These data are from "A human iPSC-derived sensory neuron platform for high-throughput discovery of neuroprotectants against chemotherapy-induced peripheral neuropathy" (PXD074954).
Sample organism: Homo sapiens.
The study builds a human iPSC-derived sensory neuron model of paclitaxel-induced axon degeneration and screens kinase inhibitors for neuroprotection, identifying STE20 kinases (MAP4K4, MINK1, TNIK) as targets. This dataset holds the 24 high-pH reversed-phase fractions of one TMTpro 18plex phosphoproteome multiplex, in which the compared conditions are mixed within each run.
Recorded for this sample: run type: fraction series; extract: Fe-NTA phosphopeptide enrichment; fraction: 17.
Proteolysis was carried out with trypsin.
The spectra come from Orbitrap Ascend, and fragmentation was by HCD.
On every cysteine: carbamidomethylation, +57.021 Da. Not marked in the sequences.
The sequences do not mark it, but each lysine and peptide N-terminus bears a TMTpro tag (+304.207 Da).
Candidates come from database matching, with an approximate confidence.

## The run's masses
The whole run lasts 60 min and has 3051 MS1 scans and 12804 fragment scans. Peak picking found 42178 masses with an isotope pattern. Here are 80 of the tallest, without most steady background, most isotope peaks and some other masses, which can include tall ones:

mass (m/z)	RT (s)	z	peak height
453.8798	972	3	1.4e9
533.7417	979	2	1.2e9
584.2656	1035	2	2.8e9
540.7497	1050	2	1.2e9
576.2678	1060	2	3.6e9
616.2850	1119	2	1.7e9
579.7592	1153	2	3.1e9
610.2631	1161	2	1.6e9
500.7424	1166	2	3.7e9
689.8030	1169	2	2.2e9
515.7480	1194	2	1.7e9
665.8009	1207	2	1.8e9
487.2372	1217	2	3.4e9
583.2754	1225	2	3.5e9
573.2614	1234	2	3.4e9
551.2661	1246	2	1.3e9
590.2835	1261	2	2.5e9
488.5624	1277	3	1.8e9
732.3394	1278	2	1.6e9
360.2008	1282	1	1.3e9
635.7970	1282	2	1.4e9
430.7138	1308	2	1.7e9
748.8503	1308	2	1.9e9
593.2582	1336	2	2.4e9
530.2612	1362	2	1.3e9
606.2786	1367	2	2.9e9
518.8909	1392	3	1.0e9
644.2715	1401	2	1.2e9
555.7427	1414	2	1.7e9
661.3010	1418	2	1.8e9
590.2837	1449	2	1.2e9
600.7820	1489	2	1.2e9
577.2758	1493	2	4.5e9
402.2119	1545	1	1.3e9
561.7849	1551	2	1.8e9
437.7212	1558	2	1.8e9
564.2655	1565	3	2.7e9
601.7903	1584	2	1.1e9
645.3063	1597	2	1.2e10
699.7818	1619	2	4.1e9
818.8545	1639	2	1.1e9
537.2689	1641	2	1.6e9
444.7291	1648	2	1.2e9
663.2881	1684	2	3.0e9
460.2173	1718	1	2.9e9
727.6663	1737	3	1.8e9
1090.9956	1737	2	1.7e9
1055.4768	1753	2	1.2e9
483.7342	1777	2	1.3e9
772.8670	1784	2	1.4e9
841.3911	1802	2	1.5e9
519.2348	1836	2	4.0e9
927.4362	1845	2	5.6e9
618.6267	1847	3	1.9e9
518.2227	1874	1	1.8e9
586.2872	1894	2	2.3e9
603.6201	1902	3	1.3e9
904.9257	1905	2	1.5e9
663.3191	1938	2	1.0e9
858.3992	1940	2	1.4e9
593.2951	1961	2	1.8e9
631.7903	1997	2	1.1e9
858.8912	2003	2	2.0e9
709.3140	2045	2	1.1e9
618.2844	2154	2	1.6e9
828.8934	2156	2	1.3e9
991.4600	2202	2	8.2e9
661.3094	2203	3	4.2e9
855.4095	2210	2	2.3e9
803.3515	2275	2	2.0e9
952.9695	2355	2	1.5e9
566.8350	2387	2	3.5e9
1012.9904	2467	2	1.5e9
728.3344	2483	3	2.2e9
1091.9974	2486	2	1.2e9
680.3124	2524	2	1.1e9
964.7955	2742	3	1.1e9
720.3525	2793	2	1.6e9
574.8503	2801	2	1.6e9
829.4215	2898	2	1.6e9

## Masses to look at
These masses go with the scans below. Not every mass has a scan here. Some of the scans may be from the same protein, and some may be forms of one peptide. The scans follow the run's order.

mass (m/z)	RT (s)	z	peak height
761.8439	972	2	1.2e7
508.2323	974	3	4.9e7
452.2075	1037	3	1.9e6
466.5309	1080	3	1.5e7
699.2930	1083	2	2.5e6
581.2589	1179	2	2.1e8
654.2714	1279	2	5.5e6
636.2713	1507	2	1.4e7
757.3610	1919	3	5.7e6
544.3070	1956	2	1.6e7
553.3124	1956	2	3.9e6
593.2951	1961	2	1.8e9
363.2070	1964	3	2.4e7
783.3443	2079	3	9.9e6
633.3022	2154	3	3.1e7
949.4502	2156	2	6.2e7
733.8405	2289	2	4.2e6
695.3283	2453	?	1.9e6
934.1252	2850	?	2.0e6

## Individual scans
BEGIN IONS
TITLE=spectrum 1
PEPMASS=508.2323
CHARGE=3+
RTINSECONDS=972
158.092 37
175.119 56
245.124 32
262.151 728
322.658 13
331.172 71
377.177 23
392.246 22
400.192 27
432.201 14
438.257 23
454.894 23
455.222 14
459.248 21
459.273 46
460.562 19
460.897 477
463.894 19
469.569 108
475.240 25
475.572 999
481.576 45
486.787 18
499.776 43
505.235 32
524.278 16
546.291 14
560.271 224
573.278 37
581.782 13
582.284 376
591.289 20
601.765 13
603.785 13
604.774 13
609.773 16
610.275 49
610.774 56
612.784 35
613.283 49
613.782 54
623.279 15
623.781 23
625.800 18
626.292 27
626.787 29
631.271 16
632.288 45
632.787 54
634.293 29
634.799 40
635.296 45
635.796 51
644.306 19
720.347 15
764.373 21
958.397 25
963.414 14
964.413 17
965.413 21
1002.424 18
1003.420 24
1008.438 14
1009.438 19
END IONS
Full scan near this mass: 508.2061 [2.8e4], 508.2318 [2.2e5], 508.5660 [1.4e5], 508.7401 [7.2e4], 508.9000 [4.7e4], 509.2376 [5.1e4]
Ion assignments: 158.092 (y(1)-NH3), 175.119 (y(1)), 245.124 (y(2)-NH3), 262.151 (y(2)), 322.658 (y(5)-NH3 2+), 331.172 (y(5) 2+), 377.177 (y(3)), 392.246 (b(1)), 400.192 (int(DRQ)), 432.201 (y(7) 2+), 475.572 (p-H3PO4 3+), 505.235 (y(4)), 582.284 (b(8)-H3PO4 2+), 625.800 (b(9)-H3PO4 2+), 631.271 (b(8) 2+), 644.306 (y(5)-NH3), 764.373 (b(5)-H3PO4)
Suggested sequence: STS(+79.97)SDRQDSR (prob. 0.50) or ST(+79.97)SSDRQDSR (prob. 0.35) or S(+79.97)TSSDRQDSR (prob. 0.10)
From: Zinc finger CCCH domain-containing protein 13 (ZC3H13, Q5T200)

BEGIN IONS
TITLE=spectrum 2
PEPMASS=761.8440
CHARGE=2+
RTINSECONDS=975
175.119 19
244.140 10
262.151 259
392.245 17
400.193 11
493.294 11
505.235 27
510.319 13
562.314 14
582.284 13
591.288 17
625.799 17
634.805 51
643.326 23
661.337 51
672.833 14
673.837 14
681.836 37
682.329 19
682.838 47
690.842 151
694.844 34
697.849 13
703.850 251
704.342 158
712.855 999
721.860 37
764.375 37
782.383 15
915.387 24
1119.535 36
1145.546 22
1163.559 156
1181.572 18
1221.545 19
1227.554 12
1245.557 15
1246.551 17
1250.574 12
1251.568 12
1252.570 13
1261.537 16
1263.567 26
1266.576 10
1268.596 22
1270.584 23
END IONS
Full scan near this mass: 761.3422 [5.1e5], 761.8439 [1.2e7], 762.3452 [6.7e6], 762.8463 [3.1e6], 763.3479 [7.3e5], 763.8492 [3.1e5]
Ion assignments: 175.119 (y(1)), 244.140 (y(2)-H2O), 262.151 (y(2)), 392.245 (b(1)), 400.193 (int(DRQ)), 493.294 (b(2)), 505.235 (y(4)), 562.314 (b(3)-H3PO4), 582.284 (b(8)-H3PO4 2+), 625.799 (b(9)-H3PO4 2+), 643.326 (y(5)-H2O), 661.337 (y(5)), 712.855 (p-H3PO4 2+), 764.375 (b(5)-H3PO4), 1163.559 (b(8)-H3PO4), 1261.537 (b(8))
Suggested sequence: STS(+79.97)SDRQDSR (prob. 0.60) or STSS(+79.97)DRQDSR (prob. 0.35)
From: Zinc finger CCCH domain-containing protein 13 (ZC3H13, Q5T200)

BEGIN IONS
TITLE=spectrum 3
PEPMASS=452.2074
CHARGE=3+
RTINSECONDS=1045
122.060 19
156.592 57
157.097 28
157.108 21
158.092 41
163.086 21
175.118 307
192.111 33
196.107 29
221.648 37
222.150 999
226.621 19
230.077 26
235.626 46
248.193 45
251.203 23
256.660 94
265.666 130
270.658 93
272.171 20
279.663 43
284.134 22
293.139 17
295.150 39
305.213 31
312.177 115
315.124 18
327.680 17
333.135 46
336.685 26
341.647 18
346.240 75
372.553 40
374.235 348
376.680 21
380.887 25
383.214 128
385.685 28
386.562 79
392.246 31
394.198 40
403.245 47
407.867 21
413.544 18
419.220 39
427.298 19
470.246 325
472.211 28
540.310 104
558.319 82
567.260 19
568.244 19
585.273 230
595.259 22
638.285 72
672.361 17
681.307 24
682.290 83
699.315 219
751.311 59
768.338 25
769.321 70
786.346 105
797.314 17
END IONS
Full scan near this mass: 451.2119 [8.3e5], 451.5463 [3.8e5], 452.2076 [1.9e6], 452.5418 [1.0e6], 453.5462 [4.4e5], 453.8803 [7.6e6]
Ion assignments: 156.592 (y(2) 2+), 157.108 (y(1)-H2O), 158.092 (y(1)-NH3), 175.118 (y(1)), 192.111 (y(3) 2+), 226.621 (y(4)-H2O 2+), 230.077 (int(ND)), 235.626 (y(4) 2+), 284.134 (y(5)-H2O 2+), 293.139 (y(5) 2+), 295.150 (y(2)-NH3), 305.213 (whole tag), 312.177 (y(2)), 341.647 (y(6)-NH3 2+), 383.214 (y(3)), 470.246 (y(4)), 472.211 (b(1)), 558.319 (b(3)-H3PO4), 567.260 (y(5)-H2O), 568.244 (y(5)-NH3), 585.273 (y(5)), 638.285 (b(3)-H2O), 672.361 (b(4)-H3PO4), 681.307 (y(6)-H2O), 682.290 (y(6)-NH3), 699.315 (y(6)), 768.338 (y(7)-H2O), 769.321 (y(7)-NH3), 786.346 (y(7))
Suggested sequence: S(+79.97)PSNDSAHR (prob. 0.95)
From: Zinc finger CCCH domain-containing protein 13 (ZC3H13, Q5T200)

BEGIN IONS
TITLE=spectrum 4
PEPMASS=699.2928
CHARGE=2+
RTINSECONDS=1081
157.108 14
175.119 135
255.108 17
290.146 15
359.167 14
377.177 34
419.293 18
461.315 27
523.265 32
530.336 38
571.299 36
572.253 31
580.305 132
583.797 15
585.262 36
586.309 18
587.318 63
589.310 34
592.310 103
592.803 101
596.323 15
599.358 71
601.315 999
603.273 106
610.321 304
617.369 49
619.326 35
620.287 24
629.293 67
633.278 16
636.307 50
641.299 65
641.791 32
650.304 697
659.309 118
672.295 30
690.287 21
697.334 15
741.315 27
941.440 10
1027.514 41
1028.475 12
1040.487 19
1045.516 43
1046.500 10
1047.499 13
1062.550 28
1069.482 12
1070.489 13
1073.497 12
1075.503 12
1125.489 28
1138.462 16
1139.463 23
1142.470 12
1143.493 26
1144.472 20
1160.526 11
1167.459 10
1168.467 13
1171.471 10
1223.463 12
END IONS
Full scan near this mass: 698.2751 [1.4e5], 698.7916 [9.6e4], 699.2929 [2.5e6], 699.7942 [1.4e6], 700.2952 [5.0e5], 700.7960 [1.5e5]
Ion assignments: 157.108 (y(1)-H2O), 175.119 (y(1)), 290.146 (y(2)), 359.167 (y(3)-H2O), 377.177 (y(3)), 461.315 (b(1)), 530.336 (b(2)-H3PO4), 585.262 (y(5)-H2O), 603.273 (y(5)), 650.304 (p-H3PO4 2+), 672.295 (y(6)-H3PO4), 690.287 (p-H2O 2+), 697.334 (b(3)-H3PO4), 1125.489 (b(7)-H3PO4), 1223.463 (b(7))
Suggested sequence: RS(+79.97)S(+79.97)PESDR (prob. 0.60) or RS(+79.97)SPES(+79.97)DR (prob. 0.35)
From: Zinc finger CCCH domain-containing protein 13 (ZC3H13, Q5T200)

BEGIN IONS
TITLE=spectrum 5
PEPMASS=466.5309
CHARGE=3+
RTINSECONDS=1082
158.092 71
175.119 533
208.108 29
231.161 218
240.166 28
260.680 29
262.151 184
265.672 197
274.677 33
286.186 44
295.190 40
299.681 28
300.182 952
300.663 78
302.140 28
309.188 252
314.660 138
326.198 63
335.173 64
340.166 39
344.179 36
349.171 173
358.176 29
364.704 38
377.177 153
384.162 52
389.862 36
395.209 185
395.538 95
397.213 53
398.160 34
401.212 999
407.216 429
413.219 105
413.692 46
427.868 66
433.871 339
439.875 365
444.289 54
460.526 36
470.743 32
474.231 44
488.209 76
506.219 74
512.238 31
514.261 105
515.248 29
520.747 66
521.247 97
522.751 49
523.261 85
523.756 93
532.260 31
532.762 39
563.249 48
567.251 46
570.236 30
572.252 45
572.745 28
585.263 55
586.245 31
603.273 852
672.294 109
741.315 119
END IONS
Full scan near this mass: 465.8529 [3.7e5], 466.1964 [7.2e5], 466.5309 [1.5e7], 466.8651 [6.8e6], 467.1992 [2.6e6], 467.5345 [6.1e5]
Ion assignments: 158.092 (y(1)-NH3), 175.119 (y(1)), 231.161 (b(1) 2+), 265.672 (b(2)-H3PO4 2+), 302.140 (y(5) 2+), 314.660 (b(2) 2+), 349.171 (b(3)-H3PO4 2+), 377.177 (y(3)), 398.160 (b(3) 2+), 433.871 (p-H3PO4 3+), 460.526 (p-H2O 3+), 488.209 (y(4)-H2O), 506.219 (y(4)), 563.249 (b(7)-H3PO4 2+), 585.263 (y(5)-H2O), 586.245 (y(5)-NH3), 603.273 (y(5)), 672.294 (y(6)-H3PO4)
Suggested sequence: RS(+79.97)S(+79.97)PESDR (prob. 0.99)
From: Zinc finger CCCH domain-containing protein 13 (ZC3H13, Q5T200)

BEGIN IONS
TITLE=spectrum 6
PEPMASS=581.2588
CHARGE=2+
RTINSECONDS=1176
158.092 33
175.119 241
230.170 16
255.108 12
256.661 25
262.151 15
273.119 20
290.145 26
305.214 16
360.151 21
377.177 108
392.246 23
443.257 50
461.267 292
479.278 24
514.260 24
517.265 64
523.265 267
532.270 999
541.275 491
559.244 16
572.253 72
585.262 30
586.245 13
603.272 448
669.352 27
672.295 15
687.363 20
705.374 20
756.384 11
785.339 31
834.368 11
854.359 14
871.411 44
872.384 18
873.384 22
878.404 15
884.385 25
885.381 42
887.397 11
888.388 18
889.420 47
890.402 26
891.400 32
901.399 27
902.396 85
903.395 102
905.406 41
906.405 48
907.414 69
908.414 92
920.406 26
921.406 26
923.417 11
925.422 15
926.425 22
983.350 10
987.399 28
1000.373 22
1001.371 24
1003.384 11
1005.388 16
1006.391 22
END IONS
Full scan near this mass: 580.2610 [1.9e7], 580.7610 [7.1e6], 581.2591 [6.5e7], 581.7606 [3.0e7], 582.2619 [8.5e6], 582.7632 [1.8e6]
Relative to scan 5, this peptide measures about 236.07 Da lighter. Recurring here: scan 5's y(1), y(3) and y(5).
Ion assignments: 158.092 (y(1)-NH3), 175.119 (y(1)), 273.119 (y(2)-NH3), 290.145 (y(2)), 305.214 (whole tag), 360.151 (y(3)-NH3), 377.177 (y(3)), 392.246 (b(1)), 461.267 (b(2)-H3PO4), 532.270 (p-H3PO4 2+), 559.244 (b(2)), 572.253 (p-H2O 2+), 585.262 (y(5)-H2O), 586.245 (y(5)-NH3), 603.272 (y(5)), 672.295 (y(6)-H3PO4), 687.363 (b(4)-H3PO4), 785.339 (b(4)), 854.359 (b(5)-H2O), 889.420 (b(6)-H3PO4), 987.399 (b(6))
Suggested sequence: SS(+79.97)PESDR (prob. 0.99)
From: Zinc finger CCCH domain-containing protein 13 (ZC3H13, Q5T200)

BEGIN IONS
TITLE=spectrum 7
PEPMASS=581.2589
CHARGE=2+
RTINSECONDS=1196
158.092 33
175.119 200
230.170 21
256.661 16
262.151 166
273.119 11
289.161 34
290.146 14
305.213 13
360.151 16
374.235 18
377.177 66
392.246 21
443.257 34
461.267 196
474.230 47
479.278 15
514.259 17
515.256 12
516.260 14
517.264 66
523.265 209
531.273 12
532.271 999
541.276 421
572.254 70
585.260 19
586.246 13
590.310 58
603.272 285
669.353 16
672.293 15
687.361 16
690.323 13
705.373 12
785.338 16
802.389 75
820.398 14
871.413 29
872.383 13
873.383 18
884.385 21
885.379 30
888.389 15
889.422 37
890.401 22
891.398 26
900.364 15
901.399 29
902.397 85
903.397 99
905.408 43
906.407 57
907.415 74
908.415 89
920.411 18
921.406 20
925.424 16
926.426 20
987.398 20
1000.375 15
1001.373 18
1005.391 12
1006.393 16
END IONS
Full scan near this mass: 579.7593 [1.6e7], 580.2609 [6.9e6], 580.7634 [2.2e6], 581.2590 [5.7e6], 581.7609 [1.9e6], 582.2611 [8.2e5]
Same precursor as scan 6 and at about the same time. Shared peaks include scan 6's b(1), b(4), b(6), y(1), y(2), y(3) and y(5).
Ion assignments: 158.092 (y(1)-NH3), 175.119 (y(1)), 273.119 (y(2)-NH3), 290.146 (y(2)), 305.213 (whole tag), 360.151 (y(3)-NH3), 377.177 (y(3)), 392.246 (b(1)), 461.267 (b(2)-H3PO4), 532.271 (p-H3PO4 2+), 572.254 (p-H2O 2+), 585.260 (y(5)-H2O), 586.246 (y(5)-NH3), 603.272 (y(5)), 672.293 (y(6)-H3PO4), 687.361 (b(4)-H3PO4), 785.338 (b(4)), 889.422 (b(6)-H3PO4), 987.398 (b(6))
Suggested sequence: SS(+79.97)PESDR (prob. 0.98)
From: Zinc finger CCCH domain-containing protein 13 (ZC3H13, Q5T200)

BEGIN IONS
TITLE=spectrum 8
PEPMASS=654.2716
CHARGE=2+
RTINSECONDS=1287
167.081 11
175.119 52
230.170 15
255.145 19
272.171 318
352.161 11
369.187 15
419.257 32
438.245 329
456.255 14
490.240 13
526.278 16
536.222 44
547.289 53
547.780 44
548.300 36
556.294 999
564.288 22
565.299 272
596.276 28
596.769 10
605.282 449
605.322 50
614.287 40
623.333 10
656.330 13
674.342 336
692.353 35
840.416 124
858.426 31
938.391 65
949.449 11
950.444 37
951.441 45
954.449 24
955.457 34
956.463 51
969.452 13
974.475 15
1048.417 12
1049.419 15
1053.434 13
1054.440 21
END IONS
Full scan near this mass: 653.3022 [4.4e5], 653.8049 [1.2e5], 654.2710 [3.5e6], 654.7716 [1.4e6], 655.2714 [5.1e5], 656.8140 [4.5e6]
Ion assignments: 175.119 (y(1)), 255.145 (y(2)-NH3), 272.171 (y(2)), 419.257 (b(1)), 438.245 (y(4)-H3PO4), 536.222 (y(4)), 548.300 (b(2)), 605.282 (p-H3PO4 2+), 605.322 (b(3)), 674.342 (b(4)-H3PO4), 938.391 (b(6)-H3PO4)
Suggested sequence: NEGS(+79.97)PS(+79.97)PR (prob. 0.99)
From: Zinc finger CCCH domain-containing protein 13 (ZC3H13, Q5T200)

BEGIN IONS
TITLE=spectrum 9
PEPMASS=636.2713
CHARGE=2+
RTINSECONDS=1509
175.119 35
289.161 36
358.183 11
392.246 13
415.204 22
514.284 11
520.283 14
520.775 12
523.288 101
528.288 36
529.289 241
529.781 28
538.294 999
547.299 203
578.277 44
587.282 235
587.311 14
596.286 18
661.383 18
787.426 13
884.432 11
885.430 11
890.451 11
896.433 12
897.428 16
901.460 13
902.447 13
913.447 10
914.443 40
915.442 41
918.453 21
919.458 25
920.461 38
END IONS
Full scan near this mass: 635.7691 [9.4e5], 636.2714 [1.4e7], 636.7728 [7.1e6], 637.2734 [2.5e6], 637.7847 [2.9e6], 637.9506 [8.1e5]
Ion assignments: 175.119 (y(1)), 289.161 (y(2)), 358.183 (y(3)-H3PO4), 392.246 (b(1)), 415.204 (y(4)-H3PO4), 528.288 (y(5)-H3PO4), 587.282 (p-H3PO4 2+), 661.383 (b(4)-H3PO4)
Suggested sequence: SSS(+79.97)LGS(+79.97)NR (prob. 0.50) or SS(+79.97)SLGS(+79.97)NR (prob. 0.45)
From: Zinc finger CCCH domain-containing protein 13 (ZC3H13, Q5T200)

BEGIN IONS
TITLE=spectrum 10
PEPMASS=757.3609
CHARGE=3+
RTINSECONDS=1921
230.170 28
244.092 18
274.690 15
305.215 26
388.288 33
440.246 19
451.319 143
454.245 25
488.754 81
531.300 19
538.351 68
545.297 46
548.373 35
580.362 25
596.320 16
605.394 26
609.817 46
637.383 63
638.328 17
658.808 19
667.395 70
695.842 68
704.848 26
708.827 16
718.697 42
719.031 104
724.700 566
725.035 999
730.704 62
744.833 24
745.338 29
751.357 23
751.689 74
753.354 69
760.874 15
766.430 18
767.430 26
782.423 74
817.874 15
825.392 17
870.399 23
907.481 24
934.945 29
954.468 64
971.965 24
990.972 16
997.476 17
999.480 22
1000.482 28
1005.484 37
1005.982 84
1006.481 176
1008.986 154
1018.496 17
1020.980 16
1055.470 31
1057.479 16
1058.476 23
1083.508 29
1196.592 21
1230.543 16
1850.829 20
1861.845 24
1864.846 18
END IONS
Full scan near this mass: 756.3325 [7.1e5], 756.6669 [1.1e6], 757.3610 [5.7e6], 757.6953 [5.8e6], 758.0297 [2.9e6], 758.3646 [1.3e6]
Ion assignments: 305.215 (whole tag), 451.319 (y(1)), 454.245 (b(5) 2+), 488.754 (b(6)-H3PO4 2+), 538.351 (y(2)), 545.297 (b(7)-H3PO4 2+), 609.817 (b(8)-H3PO4 2+), 638.328 (b(9)-H3PO4 2+), 658.808 (b(8) 2+), 667.395 (y(3)), 695.842 (b(10)-H3PO4 2+), 724.700 (p-H3PO4 3+), 725.035 (p-H3PO4 3+ M+1), 744.833 (b(10) 2+), 745.338 (b(10) 2+ M+1), 751.357 (p-H2O 3+), 751.689 (p-NH3 3+), 753.354 (b(11)-H3PO4 2+), 782.423 (y(4)), 817.874 (b(12)-H3PO4 2+), 907.481 (b(5)), 954.468 (y(6)), 1083.508 (y(7)), 1196.592 (y(8))
Suggested sequence: SERTES(+79.97)LEGDDESK (prob. 0.99)
From: Zinc finger CCCH domain-containing protein 13 (ZC3H13, Q5T200)

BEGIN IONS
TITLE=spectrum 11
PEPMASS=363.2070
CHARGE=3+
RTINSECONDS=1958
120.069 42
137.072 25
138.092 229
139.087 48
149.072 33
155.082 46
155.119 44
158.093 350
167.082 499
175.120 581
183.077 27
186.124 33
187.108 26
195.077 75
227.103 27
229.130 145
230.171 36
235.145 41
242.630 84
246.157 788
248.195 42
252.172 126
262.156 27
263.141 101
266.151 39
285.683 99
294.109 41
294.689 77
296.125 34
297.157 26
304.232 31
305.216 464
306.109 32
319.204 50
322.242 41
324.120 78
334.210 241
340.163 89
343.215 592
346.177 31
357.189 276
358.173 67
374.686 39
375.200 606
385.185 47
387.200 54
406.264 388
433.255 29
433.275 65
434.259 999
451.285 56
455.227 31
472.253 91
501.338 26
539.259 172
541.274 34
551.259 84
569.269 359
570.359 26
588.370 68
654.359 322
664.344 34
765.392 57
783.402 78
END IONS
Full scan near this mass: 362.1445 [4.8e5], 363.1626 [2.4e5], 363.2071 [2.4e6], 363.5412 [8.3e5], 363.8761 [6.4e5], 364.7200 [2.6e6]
Ion assignments: 139.087 (int(S(-18.01)P-CO)), 149.072 (int(S(-18.01)P-H2O)), 158.093 (y(1)-NH3), 167.082 (int(S(-18.01)P)), 175.120 (y(1)), 227.103 (int(PE)), 229.130 (y(2)-NH3), 246.157 (y(2)), 296.125 (int(S(-18.01)PE)), 305.216 (whole tag), 357.189 (y(3)-H2O), 358.173 (y(3)-NH3), 375.200 (y(3)), 406.264 (a(1)), 434.259 (b(1)), 455.227 (y(4)-NH3), 472.253 (y(4)), 541.274 (y(5)), 588.370 (a(3)), 654.359 (y(6))
Suggested sequence: ELS(-18.01)PEAR (prob. 0.90)
From: Coiled-coil domain-containing protein 167 (CCDC167, Q9P0B6)

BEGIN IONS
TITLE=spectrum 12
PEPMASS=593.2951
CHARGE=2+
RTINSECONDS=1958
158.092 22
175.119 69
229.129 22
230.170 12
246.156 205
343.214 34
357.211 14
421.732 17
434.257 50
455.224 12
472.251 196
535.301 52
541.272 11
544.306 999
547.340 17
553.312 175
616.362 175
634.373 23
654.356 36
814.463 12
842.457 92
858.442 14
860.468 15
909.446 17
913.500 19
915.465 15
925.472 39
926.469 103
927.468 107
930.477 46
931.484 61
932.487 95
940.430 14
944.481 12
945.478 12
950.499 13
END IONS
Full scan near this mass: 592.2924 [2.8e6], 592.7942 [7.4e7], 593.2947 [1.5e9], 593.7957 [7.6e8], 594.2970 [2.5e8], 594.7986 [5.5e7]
Compared with scan 11, this peptide measures about 97.98 Da heavier. Recurring here: that scan's b(1), y(1), y(2) and y(4).
Ion assignments: 158.092 (y(1)-NH3), 175.119 (y(1)), 229.129 (y(2)-NH3), 246.156 (y(2)), 434.257 (b(1)), 455.224 (y(4)-NH3), 472.251 (y(4)), 541.272 (y(5)-H3PO4), 544.306 (p-H3PO4 2+), 547.340 (b(2)), 616.362 (b(3)-H3PO4), 654.356 (y(6)-H3PO4), 842.457 (b(5)-H3PO4), 913.500 (b(6)-H3PO4), 940.430 (b(5))
Suggested sequence: ELS(+79.97)PEAR (prob. 0.99)
From: Coiled-coil domain-containing protein 167 (CCDC167, Q9P0B6)

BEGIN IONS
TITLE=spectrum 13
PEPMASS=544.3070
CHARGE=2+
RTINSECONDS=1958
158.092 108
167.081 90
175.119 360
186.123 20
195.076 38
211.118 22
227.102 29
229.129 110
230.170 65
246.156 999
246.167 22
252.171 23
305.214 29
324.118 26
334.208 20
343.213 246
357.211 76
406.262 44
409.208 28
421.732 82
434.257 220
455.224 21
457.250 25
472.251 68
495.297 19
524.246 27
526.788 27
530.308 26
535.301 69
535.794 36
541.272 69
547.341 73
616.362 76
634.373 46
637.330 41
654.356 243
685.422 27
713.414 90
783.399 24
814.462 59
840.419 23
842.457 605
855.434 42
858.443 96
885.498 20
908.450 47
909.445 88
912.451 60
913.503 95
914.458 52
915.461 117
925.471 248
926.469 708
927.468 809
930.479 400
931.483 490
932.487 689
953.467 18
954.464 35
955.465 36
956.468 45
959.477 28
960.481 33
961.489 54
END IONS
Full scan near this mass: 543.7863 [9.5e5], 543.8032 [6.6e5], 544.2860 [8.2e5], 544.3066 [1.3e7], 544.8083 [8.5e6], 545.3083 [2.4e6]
Same neutral mass as scan 11, at another charge and at about the same time. Shared peaks include that scan's b(1), y(1), y(2), y(4), y(5) and y(6).
Ion assignments: 158.092 (y(1)-NH3), 175.119 (y(1)), 229.129 (y(2)-NH3), 246.156 (y(2)), 305.214 (whole tag), 406.262 (a(1)), 409.208 (int(LS(-18.01)PE)), 434.257 (b(1)), 455.224 (y(4)-NH3), 472.251 (y(4)), 524.246 (y(5)-NH3), 535.301 (p-H2O 2+), 535.794 (p-NH3 2+), 541.272 (y(5)), 547.341 (b(2)), 616.362 (b(3)), 637.330 (y(6)-NH3), 654.356 (y(6)), 685.422 (a(4)), 713.414 (b(4)), 814.462 (a(5)), 842.457 (b(5))
Suggested sequence: ELS(-18.01)PEAR (prob. 0.90)
From: Coiled-coil domain-containing protein 167 (CCDC167, Q9P0B6)

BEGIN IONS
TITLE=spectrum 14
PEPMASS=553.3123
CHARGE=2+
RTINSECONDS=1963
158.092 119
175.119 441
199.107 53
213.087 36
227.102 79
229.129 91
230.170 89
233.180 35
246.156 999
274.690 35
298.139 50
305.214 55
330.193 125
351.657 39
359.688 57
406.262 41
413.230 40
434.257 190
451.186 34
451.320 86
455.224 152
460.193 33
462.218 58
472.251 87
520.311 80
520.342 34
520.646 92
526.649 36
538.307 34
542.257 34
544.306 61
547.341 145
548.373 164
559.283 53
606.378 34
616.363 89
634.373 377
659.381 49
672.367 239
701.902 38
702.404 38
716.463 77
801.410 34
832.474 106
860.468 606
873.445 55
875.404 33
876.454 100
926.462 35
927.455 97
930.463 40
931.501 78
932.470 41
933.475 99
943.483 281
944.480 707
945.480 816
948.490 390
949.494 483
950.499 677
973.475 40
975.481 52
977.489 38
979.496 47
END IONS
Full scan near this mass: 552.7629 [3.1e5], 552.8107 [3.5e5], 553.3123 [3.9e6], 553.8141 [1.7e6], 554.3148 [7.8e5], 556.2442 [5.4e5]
Compared with scan 13, the neutral mass is about 18.01 Da heavier. Recurring here: that scan's b(1), b(2), y(1), y(2) and y(4). Moved by the same mass: scan 13's b(3) to 634.373, b(5) to 860.468, y(5) to 559.283, y(6) to 672.367.
Ion assignments: 158.092 (y(1)-NH3), 175.119 (y(1)), 199.107 (int(PE-CO)), 227.102 (int(PE)), 229.129 (y(2)-NH3), 246.156 (y(2)), 298.139 (int(PEA)), 305.214 (whole tag), 406.262 (a(1)), 434.257 (b(1)), 455.224 (y(4)-NH3), 472.251 (y(4)), 542.257 (y(5)-NH3), 544.306 (p-H2O 2+), 547.341 (b(2)), 559.283 (y(5)), 606.378 (a(3)), 616.363 (b(3)-H2O), 634.373 (b(3)), 672.367 (y(6)), 832.474 (a(5)), 860.468 (b(5)), 931.501 (b(6))
Suggested sequence: ELSPEAR (prob. 0.98)
From: Coiled-coil domain-containing protein 167 (CCDC167, Q9P0B6)

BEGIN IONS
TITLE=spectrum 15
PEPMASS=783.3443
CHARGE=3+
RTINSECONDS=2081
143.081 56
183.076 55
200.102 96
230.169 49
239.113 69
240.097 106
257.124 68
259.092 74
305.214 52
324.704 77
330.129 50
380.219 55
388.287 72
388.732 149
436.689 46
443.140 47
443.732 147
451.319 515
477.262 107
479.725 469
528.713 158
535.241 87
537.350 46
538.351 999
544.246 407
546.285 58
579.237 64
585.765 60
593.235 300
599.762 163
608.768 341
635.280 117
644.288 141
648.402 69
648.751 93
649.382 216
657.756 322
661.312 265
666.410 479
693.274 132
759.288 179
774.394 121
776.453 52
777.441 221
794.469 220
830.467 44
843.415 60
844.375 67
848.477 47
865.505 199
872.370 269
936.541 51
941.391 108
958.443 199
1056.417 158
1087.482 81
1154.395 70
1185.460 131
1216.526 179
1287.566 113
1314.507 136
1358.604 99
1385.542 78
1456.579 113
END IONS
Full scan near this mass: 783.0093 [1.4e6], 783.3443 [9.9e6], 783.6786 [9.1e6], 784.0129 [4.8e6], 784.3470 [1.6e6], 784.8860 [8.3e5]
Ion assignments: 143.081 (int(AA)), 200.102 (int(AQ)), 257.124 (int(QQ)), 259.092 (int(EE)), 305.214 (whole tag), 324.704 (y(3)-H2O 2+), 330.129 (int(EEA)), 388.732 (y(4)-H2O 2+), 451.319 (y(1)), 477.262 (b(2)), 538.351 (y(2)), 546.285 (b(3)-H3PO4), 648.402 (y(3)-H2O), 649.382 (y(3)-NH3), 661.312 (b(4)-H3PO4), 666.410 (y(3)), 759.288 (b(4)), 774.394 (b(5)-H3PO4), 776.453 (y(4)-H2O), 777.441 (y(4)-NH3), 794.469 (y(4)), 844.375 (y(12)-NH3 2+), 848.477 (y(5)-NH3), 865.505 (y(5)), 872.370 (b(5)), 936.541 (y(6)), 941.391 (b(6)-H3PO4), 1056.417 (b(7)-H3PO4), 1154.395 (b(7)), 1185.460 (b(8)-H3PO4), 1314.507 (b(9)-H3PO4), 1385.542 (b(10)-H3PO4), 1456.579 (b(11)-H3PO4)
Suggested sequence: GDS(+79.97)DIS(+79.97)DEEAAQQSK (prob. 0.99)
From: Zinc finger CCCH domain-containing protein 13 (ZC3H13, Q5T200)

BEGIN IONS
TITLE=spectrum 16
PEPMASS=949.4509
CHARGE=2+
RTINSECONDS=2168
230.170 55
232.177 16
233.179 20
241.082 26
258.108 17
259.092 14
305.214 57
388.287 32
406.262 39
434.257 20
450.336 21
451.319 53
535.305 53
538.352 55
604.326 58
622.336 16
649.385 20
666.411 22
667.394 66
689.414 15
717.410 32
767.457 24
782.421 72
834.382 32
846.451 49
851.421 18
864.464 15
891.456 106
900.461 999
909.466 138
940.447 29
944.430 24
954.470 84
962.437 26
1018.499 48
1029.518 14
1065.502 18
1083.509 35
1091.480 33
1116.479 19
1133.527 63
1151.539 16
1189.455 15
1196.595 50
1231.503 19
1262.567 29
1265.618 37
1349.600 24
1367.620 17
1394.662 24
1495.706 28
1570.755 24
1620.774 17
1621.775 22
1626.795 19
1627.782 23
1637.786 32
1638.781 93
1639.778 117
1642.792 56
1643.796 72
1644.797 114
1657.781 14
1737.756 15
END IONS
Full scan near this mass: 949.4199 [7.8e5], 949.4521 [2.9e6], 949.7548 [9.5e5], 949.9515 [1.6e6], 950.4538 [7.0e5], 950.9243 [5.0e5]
Against scan 10, the neutral mass is about 372.17 Da lighter. Recurring here: scan 10's y(1), y(2), y(3), y(4), y(6), y(7) and y(8). Shifted by that mass: that scan's b(5) to 535.305 (b(2) here).
Ion assignments: 305.214 (whole tag), 406.262 (b(1)), 451.319 (y(1)), 535.305 (b(2)), 538.352 (y(2)), 604.326 (b(3)-H3PO4), 649.385 (y(3)-H2O), 667.394 (y(3)), 717.410 (b(4)-H3PO4), 782.421 (y(4)), 846.451 (b(5)-H3PO4), 900.461 (p-H3PO4 2+), 940.447 (p-H2O 2+), 944.430 (b(5)), 954.470 (y(6)), 1018.499 (b(7)-H3PO4), 1065.502 (y(7)-H2O), 1083.509 (y(7)), 1116.479 (b(7)), 1133.527 (b(8)-H3PO4), 1196.595 (y(8)), 1231.503 (b(8)), 1262.567 (b(9)-H3PO4), 1265.618 (y(9)-H3PO4), 1349.600 (b(10)-H3PO4), 1394.662 (y(10)-H3PO4)
Suggested sequence: TES(+79.97)LEGDDESK (prob. 0.99)
From: Zinc finger CCCH domain-containing protein 13 (ZC3H13, Q5T200)

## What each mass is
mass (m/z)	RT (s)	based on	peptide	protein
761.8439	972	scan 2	STS(+79.97)SDRQDSR (site uncertain)	ZC3H13
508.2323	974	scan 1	STS(+79.97)SDRQDSR (site uncertain)	ZC3H13
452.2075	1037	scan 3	S(+79.97)PSNDSAHR	ZC3H13
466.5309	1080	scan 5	RS(+79.97)S(+79.97)PESDR	ZC3H13
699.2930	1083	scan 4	RS(+79.97)S(+79.97)PESDR (site uncertain)	ZC3H13
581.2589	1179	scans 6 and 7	SS(+79.97)PESDR	ZC3H13
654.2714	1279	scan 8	NEGS(+79.97)PS(+79.97)PR	ZC3H13
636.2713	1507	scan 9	SSS(+79.97)LGS(+79.97)NR (site uncertain)	ZC3H13
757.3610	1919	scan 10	SERTES(+79.97)LEGDDESK	ZC3H13
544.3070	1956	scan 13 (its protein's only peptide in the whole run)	ELS(-18.01)PEAR	CCDC167 (rests on one peptide)
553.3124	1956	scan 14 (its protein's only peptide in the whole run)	ELSPEAR	CCDC167 (rests on one peptide)
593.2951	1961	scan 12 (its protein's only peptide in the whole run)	ELS(+79.97)PEAR	CCDC167 (rests on one peptide)
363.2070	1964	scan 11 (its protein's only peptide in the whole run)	ELS(-18.01)PEAR	CCDC167 (rests on one peptide)
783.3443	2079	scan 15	GDS(+79.97)DIS(+79.97)DEEAAQQSK	ZC3H13
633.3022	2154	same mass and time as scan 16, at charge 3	TES(+79.97)LEGDDESK	ZC3H13
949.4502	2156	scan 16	TES(+79.97)LEGDDESK	ZC3H13
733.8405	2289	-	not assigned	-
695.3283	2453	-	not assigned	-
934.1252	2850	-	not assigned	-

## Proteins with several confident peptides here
- Scans 1, 2, 3, 4, 5, 6, 7, 8, 9, 10, 15 and 16: 9 peptides of Zinc finger CCCH domain-containing protein 13 (ZC3H13, Q5T200). These scans cover residues 828-835, 1012-1026, 1189-1196, 1208-1216, 1262-1271, 1277-1284 and 1433-1446 of its 1668 residues.